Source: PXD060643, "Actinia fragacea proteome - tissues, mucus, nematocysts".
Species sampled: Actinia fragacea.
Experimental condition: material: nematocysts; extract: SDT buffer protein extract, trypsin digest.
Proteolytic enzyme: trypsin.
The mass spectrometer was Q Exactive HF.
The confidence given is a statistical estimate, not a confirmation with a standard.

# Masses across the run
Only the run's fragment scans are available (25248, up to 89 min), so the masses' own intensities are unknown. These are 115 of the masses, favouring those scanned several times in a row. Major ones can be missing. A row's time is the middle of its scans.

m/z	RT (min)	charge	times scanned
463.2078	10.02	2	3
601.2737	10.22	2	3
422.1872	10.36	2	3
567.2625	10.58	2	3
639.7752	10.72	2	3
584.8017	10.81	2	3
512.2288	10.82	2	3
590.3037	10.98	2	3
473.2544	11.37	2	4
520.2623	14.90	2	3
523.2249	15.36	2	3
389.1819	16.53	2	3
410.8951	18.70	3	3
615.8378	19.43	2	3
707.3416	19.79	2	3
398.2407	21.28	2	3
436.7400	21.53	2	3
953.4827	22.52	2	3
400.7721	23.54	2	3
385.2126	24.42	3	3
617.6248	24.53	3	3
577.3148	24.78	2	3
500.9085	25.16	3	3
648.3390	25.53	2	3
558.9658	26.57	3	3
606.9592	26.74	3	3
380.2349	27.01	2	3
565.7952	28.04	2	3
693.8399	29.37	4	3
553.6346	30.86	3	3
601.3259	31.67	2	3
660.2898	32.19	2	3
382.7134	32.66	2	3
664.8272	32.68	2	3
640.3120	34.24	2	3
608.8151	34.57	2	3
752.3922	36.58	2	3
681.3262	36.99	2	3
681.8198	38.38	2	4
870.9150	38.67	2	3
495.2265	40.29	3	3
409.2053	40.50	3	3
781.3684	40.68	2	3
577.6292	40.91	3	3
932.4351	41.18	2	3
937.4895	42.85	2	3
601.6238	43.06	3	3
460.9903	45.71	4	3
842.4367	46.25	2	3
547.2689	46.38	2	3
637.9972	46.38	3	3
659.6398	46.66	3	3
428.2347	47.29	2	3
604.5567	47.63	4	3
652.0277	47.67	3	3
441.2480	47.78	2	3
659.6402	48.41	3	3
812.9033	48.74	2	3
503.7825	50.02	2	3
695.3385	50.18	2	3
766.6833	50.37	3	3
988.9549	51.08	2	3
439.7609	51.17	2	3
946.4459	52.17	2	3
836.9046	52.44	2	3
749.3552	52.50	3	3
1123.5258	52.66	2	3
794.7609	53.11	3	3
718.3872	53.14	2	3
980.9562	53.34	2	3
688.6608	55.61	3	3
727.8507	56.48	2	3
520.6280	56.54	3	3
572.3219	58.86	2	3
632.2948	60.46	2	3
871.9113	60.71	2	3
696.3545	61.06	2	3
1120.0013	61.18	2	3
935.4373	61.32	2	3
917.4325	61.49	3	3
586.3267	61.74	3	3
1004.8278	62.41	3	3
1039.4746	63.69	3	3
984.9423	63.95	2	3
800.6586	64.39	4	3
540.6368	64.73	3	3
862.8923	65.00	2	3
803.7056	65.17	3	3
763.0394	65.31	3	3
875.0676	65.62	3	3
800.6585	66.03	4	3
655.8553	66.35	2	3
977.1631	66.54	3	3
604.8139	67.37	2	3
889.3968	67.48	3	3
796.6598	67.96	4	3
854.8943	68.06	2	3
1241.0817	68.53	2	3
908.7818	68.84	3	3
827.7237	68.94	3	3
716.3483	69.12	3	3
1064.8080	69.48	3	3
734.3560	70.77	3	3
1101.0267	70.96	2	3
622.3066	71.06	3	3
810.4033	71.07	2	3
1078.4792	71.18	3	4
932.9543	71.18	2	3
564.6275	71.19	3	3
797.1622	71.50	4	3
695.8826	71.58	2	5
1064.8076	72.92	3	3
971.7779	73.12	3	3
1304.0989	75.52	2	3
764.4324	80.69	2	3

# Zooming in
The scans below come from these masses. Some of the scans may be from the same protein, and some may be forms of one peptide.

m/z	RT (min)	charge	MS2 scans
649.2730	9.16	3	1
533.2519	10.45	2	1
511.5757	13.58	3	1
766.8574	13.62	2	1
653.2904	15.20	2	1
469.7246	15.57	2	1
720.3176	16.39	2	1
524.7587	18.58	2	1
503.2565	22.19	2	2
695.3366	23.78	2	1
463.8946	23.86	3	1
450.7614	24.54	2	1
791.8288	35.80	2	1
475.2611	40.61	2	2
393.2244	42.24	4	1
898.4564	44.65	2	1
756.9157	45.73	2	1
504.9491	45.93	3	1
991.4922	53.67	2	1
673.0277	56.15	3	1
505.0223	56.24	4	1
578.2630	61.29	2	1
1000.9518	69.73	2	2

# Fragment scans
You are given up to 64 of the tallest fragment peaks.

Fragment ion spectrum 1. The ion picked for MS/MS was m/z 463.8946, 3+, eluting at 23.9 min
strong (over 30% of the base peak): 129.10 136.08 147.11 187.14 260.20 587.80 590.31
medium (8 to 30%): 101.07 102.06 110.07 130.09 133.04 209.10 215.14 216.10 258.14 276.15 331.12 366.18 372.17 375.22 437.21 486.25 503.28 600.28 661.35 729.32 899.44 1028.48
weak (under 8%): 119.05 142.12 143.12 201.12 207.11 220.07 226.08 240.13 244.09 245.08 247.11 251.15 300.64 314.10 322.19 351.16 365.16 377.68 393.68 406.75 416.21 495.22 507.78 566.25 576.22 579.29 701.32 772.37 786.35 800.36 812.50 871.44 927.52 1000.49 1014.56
Plausible peptides: {"YAHLDEASQDIK": "99%"}
Protein: Fascin (LOC116297236, A0A6P8I187, Actinia tenebrosa)
What each peak is:
* 101.07 = Imm-Q
* 102.06 = Imm-E
* 110.07 = Imm-H
* 129.10 = y_1-H2O+
* 130.09 = y_1-NH3+
* 136.08 = Imm-Y
* 147.11 = y_1+
* 207.11 = a_2+
* 209.10 = int. AH
* 216.10 = int. SQ
* 244.09 = int. QD
* 245.08 = int. DE
* 251.15 = int. HL
* 260.20 = y_2+
* 300.64 = b_5++
* 322.19 = int. AHL
* 331.12 = int. SQD
* 365.16 = b_6++
* 366.18 = int. HLD
* 372.17 = b_3+
* 375.22 = y_3+
* 437.21 = int. AHLD
* 486.25 = y_4-NH3+
* 495.22 = int. HLDE
* 503.28 = y_4+
* 590.31 = y_5+
* 600.28 = b_5+
* 661.35 = y_6+
* 701.32 = a_6+
* 729.32 = b_6+
* 800.36 = b_7+
* 1000.49 = y_9-H2O+

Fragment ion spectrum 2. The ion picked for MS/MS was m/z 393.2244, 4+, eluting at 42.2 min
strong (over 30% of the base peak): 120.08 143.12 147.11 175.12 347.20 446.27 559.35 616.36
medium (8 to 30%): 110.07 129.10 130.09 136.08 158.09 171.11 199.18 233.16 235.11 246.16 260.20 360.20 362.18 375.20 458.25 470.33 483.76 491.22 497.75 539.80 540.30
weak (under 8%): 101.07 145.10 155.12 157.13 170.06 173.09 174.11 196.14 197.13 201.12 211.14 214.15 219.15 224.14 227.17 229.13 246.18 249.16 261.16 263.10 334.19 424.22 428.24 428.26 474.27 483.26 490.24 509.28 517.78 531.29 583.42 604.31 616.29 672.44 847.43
Plausible peptides: {"QIHEIKDFLVTAR": "90%"}
Protein: Large ribosomal subunit protein eL38 (LOC116298860, A0A6P8ID84, Actinia tenebrosa)
What each peak is:
* 101.07 = a_1+
* 110.07 = Imm-H
* 120.08 = Imm-F
* 145.10 = int. TA-CO
* 158.09 = y_1-NH3+
* 173.09 = int. TA
* 174.11 = y_3++
* 175.12 = y_1+
* 201.12 = int. VT
* 214.15 = a_2+
* 224.14 = b_2-H2O+
* 229.13 = y_2-NH3+
* 233.16 = int. FL-CO
* 235.11 = int. DF-CO
* 246.16 = y_2+
* 261.16 = int. FL
* 263.10 = int. DF
* 347.20 = y_3+
* 362.18 = b_3-NH3+
* 424.22 = b_7-NH3++
* 428.26 = y_4-H2O+
* 446.27 = y_4+
* 490.24 = b_4-H2O+
* 491.22 = b_4-NH3+
* 497.75 = b_8-NH3++
* 559.35 = y_5+
* 604.31 = b_5-NH3+
* 847.43 = b_7-NH3+

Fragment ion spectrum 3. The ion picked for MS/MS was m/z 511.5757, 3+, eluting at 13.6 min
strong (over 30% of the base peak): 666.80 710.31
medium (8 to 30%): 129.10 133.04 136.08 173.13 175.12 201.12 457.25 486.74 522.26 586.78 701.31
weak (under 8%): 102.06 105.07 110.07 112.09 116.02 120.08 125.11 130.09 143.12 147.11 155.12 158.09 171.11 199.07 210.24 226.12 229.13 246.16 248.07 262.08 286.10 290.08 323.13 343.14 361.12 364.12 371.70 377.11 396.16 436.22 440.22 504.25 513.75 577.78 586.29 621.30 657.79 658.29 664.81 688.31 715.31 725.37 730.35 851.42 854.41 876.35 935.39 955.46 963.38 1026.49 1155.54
Plausible peptides: {"LSC(cam)EATEREPNAR": "99%"}
Protein: Fascin (LOC116297236, A0A6P8I187, Actinia tenebrosa)
What each peak is:
* 102.06 = Imm-E
* 112.09 = Imm-R-NH3
* 133.04 = Imm-C(cam)
* 158.09 = y_1-NH3+
* 173.13 = a_2+
* 175.12 = y_1+
* 201.12 = b_2+
* 229.13 = y_4++
* 246.16 = y_2+
* 248.07 = int. SC(cam)
* 262.08 = int. C(cam)E-CO
* 290.08 = int. C(cam)E
* 343.14 = b_3-H2O+
* 361.12 = int. C(cam)EA
* 371.70 = y_6++
* 377.11 = int. SC(cam)E
* 436.22 = y_7++
* 440.22 = y_4-NH3+
* 457.25 = y_4+
* 486.74 = y_8++
* 513.75 = y_9-NH3++
* 522.26 = y_9++
* 577.78 = y_10-H2O++
* 586.29 = y_5+
* 586.78 = y_10++
* 657.79 = y_11-H2O++
* 658.29 = y_11-NH3++
* 666.80 = y_11++
* 701.31 = y_12-H2O++
* 710.31 = y_12++
* 725.37 = y_6-NH3+
* 854.41 = y_7-NH3+
* 955.46 = y_8-NH3+
* 1026.49 = y_9-NH3+
* 1155.54 = y_10-NH3+

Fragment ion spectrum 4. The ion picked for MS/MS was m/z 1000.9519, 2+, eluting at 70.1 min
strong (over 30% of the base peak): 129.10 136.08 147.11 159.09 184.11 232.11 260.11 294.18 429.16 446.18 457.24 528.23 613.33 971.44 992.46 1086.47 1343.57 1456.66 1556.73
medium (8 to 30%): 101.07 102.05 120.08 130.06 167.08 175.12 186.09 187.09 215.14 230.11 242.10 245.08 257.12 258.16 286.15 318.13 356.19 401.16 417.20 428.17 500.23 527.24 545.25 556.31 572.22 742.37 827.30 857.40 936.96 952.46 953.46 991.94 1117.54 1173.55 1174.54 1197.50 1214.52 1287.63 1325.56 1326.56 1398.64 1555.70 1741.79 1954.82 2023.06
Plausible peptides: {"QMWVLEQDNDEGVYFK": "99%"}
Protein: Fascin (LOC116297236, A0A6P8I187, Actinia tenebrosa)
What each peak is:
* 101.07 = a_1+
* 102.05 = Imm-E
* 120.08 = Imm-F
* 129.10 = y_1-H2O+
* 136.08 = Imm-Y
* 147.11 = y_1+
* 159.09 = Imm-W
* 232.11 = a_2+
* 242.10 = b_2-H2O+
* 245.08 = int. DE
* 258.16 = int. WV-CO
* 260.11 = b_2+
* 286.15 = int. WV
* 294.18 = y_2+
* 318.13 = int. MW
* 417.20 = int. MWV
* 428.17 = b_3-H2O+
* 429.16 = b_3-NH3+
* 446.18 = b_3+
* 457.24 = y_3+
* 527.24 = b_4-H2O+
* 528.23 = b_4-NH3+
* 545.25 = b_4+
* 556.31 = y_4+
* 613.33 = y_5+
* 742.37 = y_6+
* 857.40 = y_7+
* 971.44 = y_8+
* 991.94 = precursor-H2O++
* 1086.47 = y_9+
* 1197.50 = y_10-NH3+
* 1214.52 = y_10+
* 1325.56 = y_11-H2O+
* 1326.56 = y_11-H2O+ isotope
* 1343.57 = y_11+
* 1456.66 = y_12+
* 1555.70 = y_13+
* 1741.79 = y_14+

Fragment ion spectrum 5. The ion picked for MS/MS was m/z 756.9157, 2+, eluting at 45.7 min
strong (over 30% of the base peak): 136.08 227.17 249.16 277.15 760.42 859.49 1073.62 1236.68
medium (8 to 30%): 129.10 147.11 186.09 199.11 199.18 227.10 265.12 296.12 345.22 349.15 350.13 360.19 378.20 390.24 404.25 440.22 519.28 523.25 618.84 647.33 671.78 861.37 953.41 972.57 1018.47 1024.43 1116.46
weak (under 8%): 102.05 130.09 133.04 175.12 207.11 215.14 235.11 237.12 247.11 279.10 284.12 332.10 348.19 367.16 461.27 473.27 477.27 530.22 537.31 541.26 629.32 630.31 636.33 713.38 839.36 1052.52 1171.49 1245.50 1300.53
Plausible peptides: {"YLYTLVIQDKEK": "99%"}
Protein: Large ribosomal subunit protein eL38 (LOC116298860, A0A6P8ID84, Actinia tenebrosa)
What each peak is:
* 102.05 = Imm-E
* 129.10 = y_1-H2O+
* 130.09 = y_1-NH3+
* 136.08 = Imm-Y
* 147.11 = y_1+
* 215.14 = int. TL
* 237.12 = int. YT-CO
* 247.11 = int. YT-H2O
* 249.16 = a_2+
* 265.12 = int. YT
* 277.15 = b_2+
* 360.19 = int. LYT-H2O
* 378.20 = int. LYT
* 404.25 = y_3+
* 440.22 = b_3+
* 477.27 = int. YTLV
* 519.28 = y_4+
* 523.25 = b_4-H2O+
* 537.31 = y_9++
* 541.26 = b_4+
* 618.84 = y_10++
* 629.32 = y_5-H2O+
* 630.31 = y_5-NH3+
* 636.33 = b_5-H2O+
* 647.33 = y_5+
* 760.42 = y_6+
* 859.49 = y_7+
* 972.57 = y_8+
* 1073.62 = y_9+
* 1236.68 = y_10+

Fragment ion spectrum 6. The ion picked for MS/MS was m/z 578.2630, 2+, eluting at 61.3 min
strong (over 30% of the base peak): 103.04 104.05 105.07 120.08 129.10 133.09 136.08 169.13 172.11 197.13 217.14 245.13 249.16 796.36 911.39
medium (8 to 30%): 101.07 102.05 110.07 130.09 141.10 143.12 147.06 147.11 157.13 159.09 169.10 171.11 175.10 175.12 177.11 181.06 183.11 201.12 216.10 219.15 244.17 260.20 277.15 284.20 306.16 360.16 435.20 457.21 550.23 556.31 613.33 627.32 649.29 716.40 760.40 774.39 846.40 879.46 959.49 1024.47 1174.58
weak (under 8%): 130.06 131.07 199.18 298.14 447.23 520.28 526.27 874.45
Plausible peptides: {"MLDFVDEMR": "99%"}
Protein: Protein kinase C (LOC116303250, A0A6P8INK0, Actinia tenebrosa)
What each peak is:
* 102.05 = Imm-E
* 104.05 = Imm-M
* 120.08 = Imm-F
* 175.12 = y_1+
* 217.14 = a_2+
* 245.13 = b_2+
* 306.16 = y_2+
* 360.16 = b_3+
* 435.20 = y_3+
* 550.23 = y_4+
* 649.29 = y_5+
* 796.36 = y_6+
* 911.39 = y_7+
* 1024.47 = y_8+
Likely interfering peptide: GILLFGPPGTGK/2 at m/z 578.84, with y_1+ 147.11, b_2+ 171.11, b_3+ 284.20, y_6+ 556.31, y_7+ 613.33, y_8+ 760.40

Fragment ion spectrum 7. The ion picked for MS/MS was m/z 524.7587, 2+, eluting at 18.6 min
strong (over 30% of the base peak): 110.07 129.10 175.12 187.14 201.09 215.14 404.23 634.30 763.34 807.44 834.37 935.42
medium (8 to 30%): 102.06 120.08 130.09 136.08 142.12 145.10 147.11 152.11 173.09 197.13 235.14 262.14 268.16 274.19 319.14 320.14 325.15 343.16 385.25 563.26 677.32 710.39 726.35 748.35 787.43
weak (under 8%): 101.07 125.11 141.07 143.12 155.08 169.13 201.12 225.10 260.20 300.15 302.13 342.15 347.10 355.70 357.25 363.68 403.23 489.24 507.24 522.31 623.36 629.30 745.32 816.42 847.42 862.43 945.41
Plausible peptides: {"LTAEAC(cam)EVR": "99%"}
Protein: V-type proton ATPase subunit H (LOC116286463, A0A6P8H7X7, Actinia tenebrosa)
What each peak is:
* 102.06 = Imm-E
* 145.10 = int. TA-CO
* 155.08 = int. TA-H2O
* 173.09 = int. TA
* 175.12 = y_1+
* 187.14 = a_2+
* 197.13 = b_2-H2O+
* 201.09 = int. AE
* 215.14 = b_2+
* 268.16 = b_3-H2O+
* 274.19 = y_2+
* 302.13 = int. TAE
* 403.23 = y_3+
* 563.26 = y_4+
* 634.30 = y_5+
* 745.32 = y_6-H2O+
* 763.34 = y_6+
* 834.37 = y_7+
* 935.42 = y_8+

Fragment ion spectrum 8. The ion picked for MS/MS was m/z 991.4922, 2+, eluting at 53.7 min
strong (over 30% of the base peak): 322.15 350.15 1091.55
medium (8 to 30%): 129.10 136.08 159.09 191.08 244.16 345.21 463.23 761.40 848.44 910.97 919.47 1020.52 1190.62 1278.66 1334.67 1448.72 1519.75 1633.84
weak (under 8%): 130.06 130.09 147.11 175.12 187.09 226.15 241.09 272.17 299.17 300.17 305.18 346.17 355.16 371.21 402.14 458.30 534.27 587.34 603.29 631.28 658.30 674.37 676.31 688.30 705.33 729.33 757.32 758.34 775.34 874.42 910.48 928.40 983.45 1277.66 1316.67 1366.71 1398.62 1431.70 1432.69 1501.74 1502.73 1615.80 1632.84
Plausible peptides: {"YWLANGSVATASSSEITPK": "99%"}
Protein: Fascin (LOC116297236, A0A6P8I187, Actinia tenebrosa)
What each peak is:
* 129.10 = y_1-H2O+
* 130.09 = y_1-NH3+
* 136.08 = Imm-Y
* 147.11 = y_1+
* 159.09 = Imm-W
* 226.15 = y_2-H2O+
* 244.16 = y_2+
* 272.17 = int. WL-CO
* 299.17 = int. LAN
* 300.17 = int. WL
* 322.15 = a_2+
* 345.21 = y_3+
* 350.15 = b_2+
* 371.21 = int. WLA
* 458.30 = y_4+
* 463.23 = b_3+
* 534.27 = b_4+
* 587.34 = y_5+
* 631.28 = b_5-NH3+
* 674.37 = y_6+
* 688.30 = b_6-NH3+
* 705.33 = b_6+
* 761.40 = y_7+
* 775.34 = b_7-NH3+
* 848.44 = y_8+
* 919.47 = y_9+
* 1020.52 = y_10+
* 1091.55 = y_11+
* 1190.62 = y_12+
* 1277.66 = y_13+
* 1278.66 = y_13+ isotope
* 1316.67 = y_14-H2O+
* 1334.67 = y_14+
* 1431.70 = y_15-NH3+
* 1448.72 = y_15+
* 1501.74 = y_16-H2O+
* 1502.73 = y_16-NH3+
* 1519.75 = y_16+
* 1615.80 = y_17-NH3+
* 1632.84 = y_17+
* 1633.84 = y_17+ isotope

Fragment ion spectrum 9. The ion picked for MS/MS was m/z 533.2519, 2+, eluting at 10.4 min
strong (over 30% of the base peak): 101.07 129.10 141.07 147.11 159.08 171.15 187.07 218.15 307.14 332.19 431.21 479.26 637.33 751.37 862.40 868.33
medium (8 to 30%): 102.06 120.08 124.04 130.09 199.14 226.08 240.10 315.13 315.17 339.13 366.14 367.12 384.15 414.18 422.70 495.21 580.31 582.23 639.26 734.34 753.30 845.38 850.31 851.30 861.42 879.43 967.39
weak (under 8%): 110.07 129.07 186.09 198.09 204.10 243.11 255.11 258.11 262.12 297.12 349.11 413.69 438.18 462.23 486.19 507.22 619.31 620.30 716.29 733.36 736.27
Plausible peptides: {"GEQNGTFNAK": "99%"}
Protein: Fascin (LOC116297236, A0A6P8I187, Actinia tenebrosa)
What each peak is:
* 101.07 = Imm-Q
* 102.06 = Imm-E
* 120.08 = Imm-F
* 129.10 = y_1-H2O+
* 130.09 = y_1-NH3+
* 147.11 = y_1+
* 159.08 = a_2+
* 186.09 = int. NA
* 187.07 = b_2+
* 218.15 = y_2+
* 240.10 = int. EQ-H2O
* 243.11 = int. QN
* 258.11 = int. EQ
* 262.12 = int. FN
* 297.12 = b_3-H2O+
* 315.13 = b_3+
* 315.17 = y_3-NH3+
* 332.19 = y_3+
* 431.21 = y_8-H2O++
* 462.23 = y_4-NH3+
* 479.26 = y_4+
* 486.19 = b_5+
* 580.31 = y_5+
* 619.31 = y_6-H2O+
* 620.30 = y_6-NH3+
* 637.33 = y_6+
* 716.29 = b_7-H2O+
* 733.36 = y_7-H2O+
* 734.34 = y_7-NH3+
* 751.37 = y_7+
* 861.42 = y_8-H2O+
* 862.40 = y_8-NH3+
* 879.43 = y_8+

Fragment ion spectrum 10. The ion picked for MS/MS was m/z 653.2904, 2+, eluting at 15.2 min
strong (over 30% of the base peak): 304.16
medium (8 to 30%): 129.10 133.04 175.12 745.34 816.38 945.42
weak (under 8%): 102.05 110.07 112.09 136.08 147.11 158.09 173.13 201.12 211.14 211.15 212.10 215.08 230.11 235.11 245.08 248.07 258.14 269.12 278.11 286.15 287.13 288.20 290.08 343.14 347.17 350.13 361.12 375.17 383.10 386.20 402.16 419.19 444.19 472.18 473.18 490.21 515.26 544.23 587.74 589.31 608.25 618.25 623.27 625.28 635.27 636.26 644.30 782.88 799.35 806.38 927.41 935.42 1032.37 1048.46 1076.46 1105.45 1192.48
Plausible peptides: {"LSC(cam)EATEREPN": "99%"}
Protein: Fascin (LOC116297236, A0A6P8I187, Actinia tenebrosa)
What each peak is:
* 102.05 = Imm-E
* 112.09 = Imm-R-NH3
* 133.04 = Imm-C(cam)
* 173.13 = a_2+
* 201.12 = b_2+
* 212.10 = y_2-H2O+
* 230.11 = y_2+
* 343.14 = b_3-H2O+
* 361.12 = int. C(cam)EA
* 472.18 = b_4-H2O+
* 515.26 = y_4+
* 544.23 = y_9-H2O++
* 587.74 = y_10-H2O++
* 644.30 = y_5+
* 745.34 = y_6+
* 799.35 = y_7-NH3+
* 816.38 = y_7+
* 927.41 = y_8-H2O+
* 945.42 = y_8+
* 1048.46 = a_9+
* 1076.46 = b_9+
* 1105.45 = y_9+
* 1192.48 = y_10+

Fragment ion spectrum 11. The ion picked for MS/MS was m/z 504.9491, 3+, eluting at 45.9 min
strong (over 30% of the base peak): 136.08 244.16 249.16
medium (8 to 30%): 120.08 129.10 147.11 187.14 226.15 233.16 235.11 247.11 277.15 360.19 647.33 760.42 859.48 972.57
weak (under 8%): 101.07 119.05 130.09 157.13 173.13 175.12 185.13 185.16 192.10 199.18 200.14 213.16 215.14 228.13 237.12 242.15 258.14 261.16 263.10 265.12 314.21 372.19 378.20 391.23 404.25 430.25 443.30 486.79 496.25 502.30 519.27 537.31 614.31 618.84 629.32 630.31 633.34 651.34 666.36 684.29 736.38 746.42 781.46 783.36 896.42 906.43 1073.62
The same neutral mass as scan 5, in a different charge state and at about the same time. Recurring here: scan 5's y_4+, y_5+, y_6+, y_7+, y_8+, y_9+, y_9++ and y_10++.
Plausible peptides: {"YLYTLVIQDKEK": "99%"}
Protein: Large ribosomal subunit protein eL38 (LOC116298860, A0A6P8ID84, Actinia tenebrosa)
What each peak is:
* 101.07 = Imm-Q
* 129.10 = y_1-H2O+
* 130.09 = y_1-NH3+
* 136.08 = Imm-Y
* 147.11 = y_1+
* 185.16 = int. LV-CO
* 187.14 = int. TL-CO
* 213.16 = int. LV
* 215.14 = int. TL
* 237.12 = int. YT-CO
* 242.15 = int. IQ
* 247.11 = int. YT-H2O
* 249.16 = a_2+
* 258.14 = y_2-H2O+
* 265.12 = int. YT
* 277.15 = b_2+
* 314.21 = int. TLV
* 360.19 = int. LYT-H2O
* 372.19 = int. QDK
* 378.20 = int. LYT
* 404.25 = y_3+
* 430.25 = y_7++
* 486.79 = y_8++
* 519.27 = y_4+
* 537.31 = y_9++
* 618.84 = y_10++
* 629.32 = y_5-H2O+
* 630.31 = y_5-NH3+
* 647.33 = y_5+
* 760.42 = y_6+
* 859.48 = y_7+
* 972.57 = y_8+
* 1073.62 = y_9+

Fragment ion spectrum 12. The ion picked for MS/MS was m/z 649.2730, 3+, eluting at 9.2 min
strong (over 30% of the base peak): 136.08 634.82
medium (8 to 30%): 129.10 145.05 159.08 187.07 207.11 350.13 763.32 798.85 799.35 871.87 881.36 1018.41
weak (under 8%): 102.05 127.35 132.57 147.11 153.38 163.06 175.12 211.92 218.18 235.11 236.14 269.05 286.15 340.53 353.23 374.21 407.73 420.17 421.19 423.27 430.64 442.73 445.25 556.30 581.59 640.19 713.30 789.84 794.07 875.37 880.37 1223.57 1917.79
Plausible peptides: {"DAYATYDKHGC(cam)KDNC(cam)K": "90%"}
Protein: von Willebrand factor A domain-containing protein 7-like (LOC116305892, A0A6P8IX66, Actinia tenebrosa)
What each peak is:
* 129.10 = y_1-H2O+
* 136.08 = Imm-Y
* 147.11 = y_1+
* 159.08 = a_2+
* 187.07 = b_2+
* 207.11 = int. AY-CO
* 235.11 = int. AY
* 350.13 = b_3+
* 421.19 = y_3+
* 763.32 = b_13++
* 789.84 = y_13-H2O++
* 798.85 = y_13++
* 799.35 = y_13++ isotope
* 871.87 = y_14-NH3++
* 880.37 = y_14++
* 881.36 = y_7+
* 1018.41 = y_8+

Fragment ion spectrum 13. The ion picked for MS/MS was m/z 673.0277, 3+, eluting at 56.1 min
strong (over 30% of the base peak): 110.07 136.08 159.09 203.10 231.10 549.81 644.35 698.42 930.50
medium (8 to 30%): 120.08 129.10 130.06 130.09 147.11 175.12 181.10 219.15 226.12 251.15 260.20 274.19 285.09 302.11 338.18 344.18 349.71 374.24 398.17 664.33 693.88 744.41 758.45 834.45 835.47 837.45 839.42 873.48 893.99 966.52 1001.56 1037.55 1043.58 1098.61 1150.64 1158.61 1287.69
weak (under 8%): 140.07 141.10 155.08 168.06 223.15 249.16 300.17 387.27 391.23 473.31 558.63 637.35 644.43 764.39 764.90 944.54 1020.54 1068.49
Plausible peptides: {"TELWTVHLAMHPQVNLK": "99%"}
Protein: Fascin (LOC116297236, A0A6P8I187, Actinia tenebrosa)
What each peak is:
* 110.07 = Imm-H
* 129.10 = y_1-H2O+
* 130.09 = y_1-NH3+
* 147.11 = y_1+
* 159.09 = Imm-W
* 203.10 = a_2+
* 223.15 = int. HL-CO
* 226.12 = int. PQ
* 231.10 = b_2+
* 251.15 = int. HL
* 260.20 = y_2+
* 300.17 = int. LW
* 338.18 = int. TVH
* 344.18 = b_3+
* 349.71 = y_6++
* 374.24 = y_3+
* 473.31 = y_4+
* 558.63 = y_14+++
* 644.35 = y_11++
* 693.88 = y_12++
* 698.42 = y_6+
* 744.41 = y_13++
* 835.47 = y_7+
* 837.45 = y_14++
* 893.99 = y_15++
* 966.52 = y_8+
* 1037.55 = y_9+
* 1150.64 = y_10+
* 1287.69 = y_11+

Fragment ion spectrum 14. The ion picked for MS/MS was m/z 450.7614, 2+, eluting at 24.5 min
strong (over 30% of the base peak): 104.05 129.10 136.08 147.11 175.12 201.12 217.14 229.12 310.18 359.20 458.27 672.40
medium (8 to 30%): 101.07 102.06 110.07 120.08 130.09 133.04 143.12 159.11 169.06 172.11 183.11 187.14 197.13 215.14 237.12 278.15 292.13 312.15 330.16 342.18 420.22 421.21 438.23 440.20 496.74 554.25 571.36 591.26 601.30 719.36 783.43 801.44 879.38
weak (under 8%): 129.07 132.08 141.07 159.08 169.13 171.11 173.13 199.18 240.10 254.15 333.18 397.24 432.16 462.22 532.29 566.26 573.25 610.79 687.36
Plausible peptides: {"VETIVPSR": "98%"}
Protein: Mitochondrial pyruvate carrier (LOC116304242, A0A6P8IS54, Actinia tenebrosa)
What each peak is:
* 102.06 = Imm-E
* 175.12 = y_1+
* 201.12 = a_2+
* 229.12 = b_2+
* 312.15 = b_3-H2O+
* 330.16 = b_3+
* 342.18 = y_3-NH3+
* 359.20 = y_3+
* 397.24 = int. IVPS
* 458.27 = y_4+
* 571.36 = y_5+
* 672.40 = y_6+
* 783.43 = y_7-H2O+
* 801.44 = y_7+

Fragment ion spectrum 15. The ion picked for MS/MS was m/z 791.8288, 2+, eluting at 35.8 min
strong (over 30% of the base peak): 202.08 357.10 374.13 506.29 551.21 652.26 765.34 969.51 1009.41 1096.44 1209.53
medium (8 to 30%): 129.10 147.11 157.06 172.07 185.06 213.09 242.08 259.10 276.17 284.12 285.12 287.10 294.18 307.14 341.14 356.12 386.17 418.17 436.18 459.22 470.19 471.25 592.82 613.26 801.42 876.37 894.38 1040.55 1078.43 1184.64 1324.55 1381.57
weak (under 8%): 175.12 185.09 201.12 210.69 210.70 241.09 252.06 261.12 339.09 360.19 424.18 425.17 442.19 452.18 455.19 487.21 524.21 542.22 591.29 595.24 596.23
Plausible peptides: {"SNGDLSDELTDEC(cam)K": "99%"}
Protein: Fascin (LOC116297236, A0A6P8I187, Actinia tenebrosa)
What each peak is:
* 129.10 = y_1-H2O+
* 147.11 = y_1+
* 172.07 = int. NG
* 185.06 = b_2-NH3+
* 201.12 = int. LS
* 202.08 = b_2+
* 241.09 = b_3-H2O+
* 242.08 = b_3-NH3+
* 259.10 = b_3+
* 287.10 = int. NGD
* 307.14 = y_2+
* 356.12 = b_4-H2O+
* 357.10 = b_4-NH3+
* 374.13 = b_4+
* 418.17 = y_3-H2O+
* 436.18 = y_3+
* 459.22 = a_5+
* 470.19 = b_5-NH3+
* 487.21 = b_5+
* 551.21 = y_4+
* 652.26 = y_5+
* 765.34 = y_6+
* 876.37 = y_7-H2O+
* 894.38 = y_7+
* 1009.41 = y_8+
* 1078.43 = y_9-H2O+
* 1096.44 = y_9+
* 1209.53 = y_10+
* 1324.55 = y_11+
* 1381.57 = y_12+

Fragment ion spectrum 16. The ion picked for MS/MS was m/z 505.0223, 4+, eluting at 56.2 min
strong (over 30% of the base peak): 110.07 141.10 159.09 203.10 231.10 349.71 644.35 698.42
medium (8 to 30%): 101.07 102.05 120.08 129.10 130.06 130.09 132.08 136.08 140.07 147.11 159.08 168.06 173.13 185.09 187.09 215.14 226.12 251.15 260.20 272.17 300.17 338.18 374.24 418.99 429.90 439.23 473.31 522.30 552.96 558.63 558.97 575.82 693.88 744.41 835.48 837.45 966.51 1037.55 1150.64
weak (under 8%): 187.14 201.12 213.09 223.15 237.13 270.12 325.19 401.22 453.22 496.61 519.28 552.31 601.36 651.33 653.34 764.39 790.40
Same neutral mass as scan 13, at another charge and at about the same time. Shared peaks include that scan's y_8+, y_9+, y_10+, y_11++, y_12++, y_13++, y_14++ and y_14+++.
Plausible peptides: {"TELWTVHLAMHPQVNLK": "99%"}
Protein: Fascin (LOC116297236, A0A6P8I187, Actinia tenebrosa)
What each peak is:
* 101.07 = Imm-Q
* 102.05 = Imm-E
* 110.07 = Imm-H
* 129.10 = y_1-H2O+
* 130.09 = y_1-NH3+
* 147.11 = y_1+
* 159.09 = Imm-W
* 173.13 = int. TV-CO
* 201.12 = int. TV
* 203.10 = a_2+
* 213.09 = b_2-H2O+
* 223.15 = int. HL-CO
* 226.12 = int. PQ
* 231.10 = b_2+
* 237.13 = int. VH
* 251.15 = int. HL
* 260.20 = y_2+
* 272.17 = int. LW-CO
* 300.17 = int. LW
* 325.19 = int. PQV
* 338.18 = int. TVH
* 349.71 = y_6++
* 374.24 = y_3+
* 401.22 = int. LWT
* 429.90 = y_11+++
* 439.23 = int. PQVN
* 453.22 = int. HLAM
* 473.31 = y_4+
* 496.61 = y_13+++
* 519.28 = y_9++
* 552.31 = int. PQVNL
* 558.63 = y_14+++
* 558.97 = y_14+++ isotope
* 575.82 = y_10++
* 601.36 = y_5+
* 644.35 = y_11++
* 651.33 = b_11-H2O++
* 693.88 = y_12++
* 698.42 = y_6+
* 744.41 = y_13++
* 835.48 = y_7+
* 837.45 = y_14++
* 966.51 = y_8+
* 1037.55 = y_9+
* 1150.64 = y_10+

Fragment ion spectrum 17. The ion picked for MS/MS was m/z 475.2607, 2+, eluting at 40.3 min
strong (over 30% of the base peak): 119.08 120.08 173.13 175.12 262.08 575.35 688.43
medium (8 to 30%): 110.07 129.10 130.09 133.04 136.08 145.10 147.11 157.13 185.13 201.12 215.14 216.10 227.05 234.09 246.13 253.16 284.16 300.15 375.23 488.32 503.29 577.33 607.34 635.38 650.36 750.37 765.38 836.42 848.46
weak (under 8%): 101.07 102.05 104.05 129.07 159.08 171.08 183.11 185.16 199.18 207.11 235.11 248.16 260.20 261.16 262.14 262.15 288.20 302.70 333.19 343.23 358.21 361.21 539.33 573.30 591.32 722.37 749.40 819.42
Plausible peptides: {"TC(cam)LSLLSR": "99%"}
Protein: V-type proton ATPase subunit H (LOC116286463, A0A6P8H7X7, Actinia tenebrosa)
What each peak is:
* 133.04 = Imm-C(cam)
* 175.12 = y_1+
* 234.09 = a_2+
* 262.08 = b_2+
* 262.15 = y_2+
* 358.21 = y_3-NH3+
* 375.23 = y_3+
* 488.32 = y_4+
* 575.35 = y_5+
* 688.43 = y_6+
* 848.46 = y_7+

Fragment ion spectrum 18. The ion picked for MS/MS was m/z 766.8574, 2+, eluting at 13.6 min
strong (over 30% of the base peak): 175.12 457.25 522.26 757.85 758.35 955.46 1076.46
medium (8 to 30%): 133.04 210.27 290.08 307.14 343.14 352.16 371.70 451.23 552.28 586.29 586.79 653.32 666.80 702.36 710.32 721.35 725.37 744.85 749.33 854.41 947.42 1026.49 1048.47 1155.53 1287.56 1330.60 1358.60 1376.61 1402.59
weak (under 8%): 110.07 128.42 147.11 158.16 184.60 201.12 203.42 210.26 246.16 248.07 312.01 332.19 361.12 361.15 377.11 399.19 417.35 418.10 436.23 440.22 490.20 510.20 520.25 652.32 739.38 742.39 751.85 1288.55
The same neutral mass as scan 3, at another charge and at about the same time. The peaks in common include scan 3's y_4+, y_5+, y_6++, y_7++, y_9++, y_10++, y_11++ and y_12++.
Plausible peptides: {"LSC(cam)EATEREPNAR": "99%"}
Protein: Fascin (LOC116297236, A0A6P8I187, Actinia tenebrosa)
What each peak is:
* 133.04 = Imm-C(cam)
* 175.12 = y_1+
* 201.12 = b_2+
* 246.16 = y_2+
* 248.07 = int. SC(cam)
* 290.08 = int. C(cam)E
* 343.14 = b_3-H2O+
* 361.12 = int. C(cam)EA
* 361.15 = b_3+
* 371.70 = y_6++
* 377.11 = int. SC(cam)E
* 436.23 = y_7++
* 440.22 = y_4-NH3+
* 457.25 = y_4+
* 490.20 = b_4+
* 522.26 = y_9++
* 586.29 = y_5+
* 586.79 = y_10++
* 666.80 = y_11++
* 710.32 = y_12++
* 725.37 = y_6-NH3+
* 742.39 = y_6+
* 757.85 = precursor-H2O++
* 758.35 = precursor-NH3++
* 854.41 = y_7-NH3+
* 947.42 = b_8+
* 955.46 = y_8-NH3+
* 1026.49 = y_9-NH3+
* 1048.47 = a_9+
* 1076.46 = b_9+
* 1287.56 = b_11+
* 1330.60 = a_12+
* 1358.60 = b_12+
* 1402.59 = y_12-NH3+

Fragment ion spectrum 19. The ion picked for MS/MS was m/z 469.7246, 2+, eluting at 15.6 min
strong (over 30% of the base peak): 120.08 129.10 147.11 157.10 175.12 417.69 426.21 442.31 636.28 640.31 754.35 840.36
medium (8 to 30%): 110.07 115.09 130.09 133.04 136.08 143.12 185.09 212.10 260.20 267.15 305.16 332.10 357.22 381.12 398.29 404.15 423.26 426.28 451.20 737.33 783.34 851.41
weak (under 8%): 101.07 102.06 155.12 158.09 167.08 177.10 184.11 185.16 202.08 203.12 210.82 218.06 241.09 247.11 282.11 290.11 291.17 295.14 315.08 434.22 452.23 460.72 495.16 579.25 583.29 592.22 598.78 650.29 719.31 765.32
Plausible peptides: {"SPNGC(cam)YLK": "99%"}
Protein: Fascin (LOC116297236, A0A6P8I187, Actinia tenebrosa)
What each peak is:
* 129.10 = y_1-H2O+
* 130.09 = y_1-NH3+
* 133.04 = Imm-C(cam)
* 136.08 = Imm-Y
* 147.11 = y_1+
* 157.10 = a_2+
* 167.08 = b_2-H2O+
* 184.11 = int. PN-CO
* 185.09 = b_2+
* 212.10 = int. PN
* 218.06 = int. GC(cam)
* 260.20 = y_2+
* 282.11 = b_3-NH3+
* 332.10 = int. NGC(cam)
* 381.12 = int. GC(cam)Y
* 417.69 = y_7-NH3++
* 423.26 = y_3+
* 426.21 = y_7++
* 460.72 = precursor-H2O++
* 495.16 = int. NGC(cam)Y
* 583.29 = y_4+
* 592.22 = int. PNGC(cam)Y
* 640.31 = y_5+
* 737.33 = y_6-NH3+
* 754.35 = y_6+
* 851.41 = y_7+
Likely interfering peptide: VGFGQC(cam)SGK/2 at m/z 470.22, with y_3+ 291.17, y_4+ 451.20, y_5+ 579.25, y_6+ 636.28, y_7+ 783.34, y_8+ 840.36

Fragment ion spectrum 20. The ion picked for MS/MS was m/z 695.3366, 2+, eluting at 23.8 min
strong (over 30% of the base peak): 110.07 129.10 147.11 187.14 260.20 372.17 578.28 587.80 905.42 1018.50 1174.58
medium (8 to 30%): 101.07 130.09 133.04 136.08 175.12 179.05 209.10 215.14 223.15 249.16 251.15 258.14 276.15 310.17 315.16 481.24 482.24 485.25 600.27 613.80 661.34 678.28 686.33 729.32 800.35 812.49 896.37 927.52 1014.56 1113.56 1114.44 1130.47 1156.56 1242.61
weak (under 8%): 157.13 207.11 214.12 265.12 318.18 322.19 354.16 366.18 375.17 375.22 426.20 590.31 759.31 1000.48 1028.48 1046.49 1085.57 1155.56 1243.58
Same neutral mass as scan 1, at another charge and at about the same time. Shared peaks include scan 1's b_5+, b_6+, b_7+, y_1+, y_2+, y_3+, y_5+ and y_6+.
Plausible peptides: {"YAHLDEASQDIK": "99%"}
Protein: Fascin (LOC116297236, A0A6P8I187, Actinia tenebrosa)
What each peak is:
* 101.07 = Imm-Q
* 110.07 = Imm-H
* 129.10 = y_1-H2O+
* 130.09 = y_1-NH3+
* 136.08 = Imm-Y
* 147.11 = y_1+
* 207.11 = a_2+
* 209.10 = int. AH
* 223.15 = int. HL-CO
* 251.15 = int. HL
* 260.20 = y_2+
* 322.19 = int. AHL
* 354.16 = b_3-H2O+
* 366.18 = int. HLD
* 372.17 = b_3+
* 375.22 = y_3+
* 485.25 = b_4+
* 578.28 = y_10++
* 590.31 = y_5+
* 600.27 = b_5+
* 613.80 = y_11++
* 661.34 = y_6+
* 686.33 = precursor-H2O++
* 729.32 = b_6+
* 800.35 = b_7+
* 905.42 = y_8+
* 1000.48 = y_9-H2O+
* 1018.50 = y_9+
* 1130.47 = b_10+
* 1155.56 = y_10+
* 1156.56 = y_10+ isotope
Likely interfering peptide: TIC(cam)SDGRPLIEK/2 at m/z 694.86, with b_2+ 215.14, y_2+ 276.15, b_3+ 375.17, y_7+ 812.49, y_8+ 927.52, y_9+ 1014.56, y_10+ 1174.58, b_11+ 1242.61

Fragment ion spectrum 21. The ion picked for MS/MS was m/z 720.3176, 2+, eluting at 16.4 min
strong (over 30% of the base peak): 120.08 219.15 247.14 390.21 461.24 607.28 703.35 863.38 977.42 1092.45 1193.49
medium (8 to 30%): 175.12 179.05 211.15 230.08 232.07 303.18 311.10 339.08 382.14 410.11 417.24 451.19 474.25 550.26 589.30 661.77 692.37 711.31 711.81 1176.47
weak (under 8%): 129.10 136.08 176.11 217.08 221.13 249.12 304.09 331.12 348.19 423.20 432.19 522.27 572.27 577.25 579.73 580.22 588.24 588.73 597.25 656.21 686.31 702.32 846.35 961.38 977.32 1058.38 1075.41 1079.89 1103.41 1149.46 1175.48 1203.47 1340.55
Plausible peptides: {"VFTDNC(cam)NQASQR": "99%"}
Protein: Uncharacterized protein LOC116304407 isoform X1 (LOC116304407, A0A6P8IS51, Actinia tenebrosa)
What each peak is:
* 120.08 = Imm-F
* 175.12 = y_1+
* 217.08 = int. TD
* 219.15 = a_2+
* 221.13 = int. FT-CO
* 247.14 = b_2+
* 249.12 = int. FT
* 303.18 = y_2+
* 331.12 = int. TDN
* 348.19 = b_3+
* 390.21 = y_3+
* 432.19 = y_7++
* 461.24 = y_4+
* 572.27 = y_5-NH3+
* 588.24 = y_10-H2O++
* 588.73 = y_10-NH3++
* 589.30 = y_5+
* 597.25 = y_10++
* 661.77 = y_11-H2O++
* 686.31 = y_6-NH3+
* 703.35 = y_6+
* 711.31 = precursor-H2O++
* 711.81 = precursor-NH3++
* 846.35 = y_7-NH3+
* 863.38 = y_7+
* 961.38 = b_8-H2O+
* 977.42 = y_8+
* 1075.41 = y_9-NH3+
* 1092.45 = y_9+
* 1175.48 = y_10-H2O+
* 1176.47 = y_10-NH3+
* 1193.49 = y_10+
* 1340.55 = y_11+

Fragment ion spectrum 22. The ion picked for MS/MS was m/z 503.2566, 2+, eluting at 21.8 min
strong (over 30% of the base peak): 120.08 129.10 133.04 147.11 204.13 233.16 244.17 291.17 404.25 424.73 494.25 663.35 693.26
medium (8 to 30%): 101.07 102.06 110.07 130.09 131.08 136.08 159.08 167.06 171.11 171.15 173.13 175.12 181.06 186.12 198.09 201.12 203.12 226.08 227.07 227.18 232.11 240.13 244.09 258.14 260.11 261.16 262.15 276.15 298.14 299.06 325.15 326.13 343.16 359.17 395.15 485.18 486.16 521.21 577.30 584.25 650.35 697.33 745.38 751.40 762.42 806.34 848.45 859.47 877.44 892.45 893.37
Plausible peptides: {"QDMKELNK": "85%"}
Protein: Tripartite motif-containing protein 2-like (LOC116308218, A0A6P8J4A8, Actinia tenebrosa)
What each peak is:
* 101.07 = a_1+
* 102.06 = Imm-E
* 129.10 = y_1-H2O+
* 130.09 = y_1-NH3+
* 147.11 = y_1+
* 226.08 = b_2-H2O+
* 227.07 = b_2-NH3+
* 244.09 = b_2+
* 494.25 = precursor-H2O++
* 762.42 = y_6+
* 877.44 = y_7+

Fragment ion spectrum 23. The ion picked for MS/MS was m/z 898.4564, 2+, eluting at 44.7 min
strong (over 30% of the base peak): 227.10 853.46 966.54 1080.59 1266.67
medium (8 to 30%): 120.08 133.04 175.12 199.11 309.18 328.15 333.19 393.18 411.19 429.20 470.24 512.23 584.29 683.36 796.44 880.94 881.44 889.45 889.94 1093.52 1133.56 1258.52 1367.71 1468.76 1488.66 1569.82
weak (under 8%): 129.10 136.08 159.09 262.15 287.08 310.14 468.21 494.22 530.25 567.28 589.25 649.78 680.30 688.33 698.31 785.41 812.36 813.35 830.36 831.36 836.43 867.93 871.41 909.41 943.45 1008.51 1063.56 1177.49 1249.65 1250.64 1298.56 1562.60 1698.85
Plausible peptides: {"PETTTWNIGLVNHASR": "99%"}
Protein: Fascin (LOC116297236, A0A6P8I187, Actinia tenebrosa)
What each peak is:
* 159.09 = Imm-W
* 175.12 = y_1+
* 199.11 = a_2+
* 227.10 = b_2+
* 262.15 = y_2+
* 310.14 = b_3-H2O+
* 328.15 = b_3+
* 333.19 = y_3+
* 411.19 = b_4-H2O+
* 429.20 = b_4+
* 470.24 = y_4+
* 512.23 = b_5-H2O+
* 530.25 = b_5+
* 584.29 = y_5+
* 683.36 = y_6+
* 698.31 = b_6-H2O+
* 785.41 = y_14++
* 796.44 = y_7+
* 812.36 = b_7-H2O+
* 830.36 = b_7+
* 836.43 = y_8-NH3+
* 853.46 = y_8+
* 889.45 = precursor-H2O++
* 889.94 = precursor-NH3++
* 943.45 = b_8+
* 966.54 = y_9+
* 1063.56 = y_10-NH3+
* 1080.59 = y_10+
* 1266.67 = y_11+
* 1367.71 = y_12+
* 1468.76 = y_13+
* 1698.85 = y_15+

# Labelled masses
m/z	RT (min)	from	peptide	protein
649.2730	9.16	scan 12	DAYATYDKHGC(cam)KDNC(cam)K	von Willebrand factor A domain-containing protein 7-like (A0A6P8IX66)
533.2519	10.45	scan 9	GEQNGTFNAK	Fascin (A0A6P8I187)
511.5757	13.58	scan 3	LSC(cam)EATEREPNAR	Fascin (A0A6P8I187)
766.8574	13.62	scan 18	LSC(cam)EATEREPNAR	Fascin (A0A6P8I187)
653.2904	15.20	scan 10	LSC(cam)EATEREPN	Fascin (A0A6P8I187)
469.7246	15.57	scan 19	SPNGC(cam)YLK	Fascin (A0A6P8I187)
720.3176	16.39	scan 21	VFTDNC(cam)NQASQR	Uncharacterized protein LOC116304407 isoform X1 (A0A6P8IS51)
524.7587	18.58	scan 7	LTAEAC(cam)EVR	V-type proton ATPase subunit H (A0A6P8H7X7)
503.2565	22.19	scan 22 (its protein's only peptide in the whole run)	QDMKELNK	Tripartite motif-containing protein 2-like (A0A6P8J4A8) (rests on one peptide)
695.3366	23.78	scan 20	YAHLDEASQDIK	Fascin (A0A6P8I187)
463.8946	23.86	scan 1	YAHLDEASQDIK	Fascin (A0A6P8I187)
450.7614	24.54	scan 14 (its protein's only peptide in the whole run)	VETIVPSR	Mitochondrial pyruvate carrier (A0A6P8IS54) (rests on one peptide)
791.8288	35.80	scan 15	SNGDLSDELTDEC(cam)K	Fascin (A0A6P8I187)
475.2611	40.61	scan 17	TC(cam)LSLLSR	V-type proton ATPase subunit H (A0A6P8H7X7)
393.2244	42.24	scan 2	QIHEIKDFLVTAR	Large ribosomal subunit protein eL38 (A0A6P8ID84)
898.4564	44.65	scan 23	PETTTWNIGLVNHASR	Fascin (A0A6P8I187)
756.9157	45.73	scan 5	YLYTLVIQDKEK	Large ribosomal subunit protein eL38 (A0A6P8ID84)
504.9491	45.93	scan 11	YLYTLVIQDKEK	Large ribosomal subunit protein eL38 (A0A6P8ID84)
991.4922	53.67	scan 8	YWLANGSVATASSSEITPK	Fascin (A0A6P8I187)
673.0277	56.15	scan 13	TELWTVHLAMHPQVNLK	Fascin (A0A6P8I187)
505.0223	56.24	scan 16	TELWTVHLAMHPQVNLK	Fascin (A0A6P8I187)
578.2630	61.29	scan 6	MLDFVDEMR	Protein kinase C (A0A6P8INK0)
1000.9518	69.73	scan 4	QMWVLEQDNDEGVYFK	Fascin (A0A6P8I187)

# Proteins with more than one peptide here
- Scans 1, 3, 4, 8, 9, 10, 13, 15, 16, 18, 19, 20 and 23: 10 peptides of Fascin (LOC116297236, A0A6P8I187, Actinia tenebrosa). These scans cover residues 2-17, 39-54, 69-81, 117-133, 140-151, 185-198, 299-317 and 451-468 of its 479 residues.
- Scans 2, 5 and 11: 2 peptides of Large ribosomal subunit protein eL38 (LOC116298860, A0A6P8ID84, Actinia tenebrosa). These scans cover residues 31-43 and 68-79 of its 97 residues.
- Scans 7 and 17: 2 peptides of V-type proton ATPase subunit H (LOC116286463, A0A6P8H7X7, Actinia tenebrosa). These scans cover residues 33-41 and 89-96 of its 469 residues.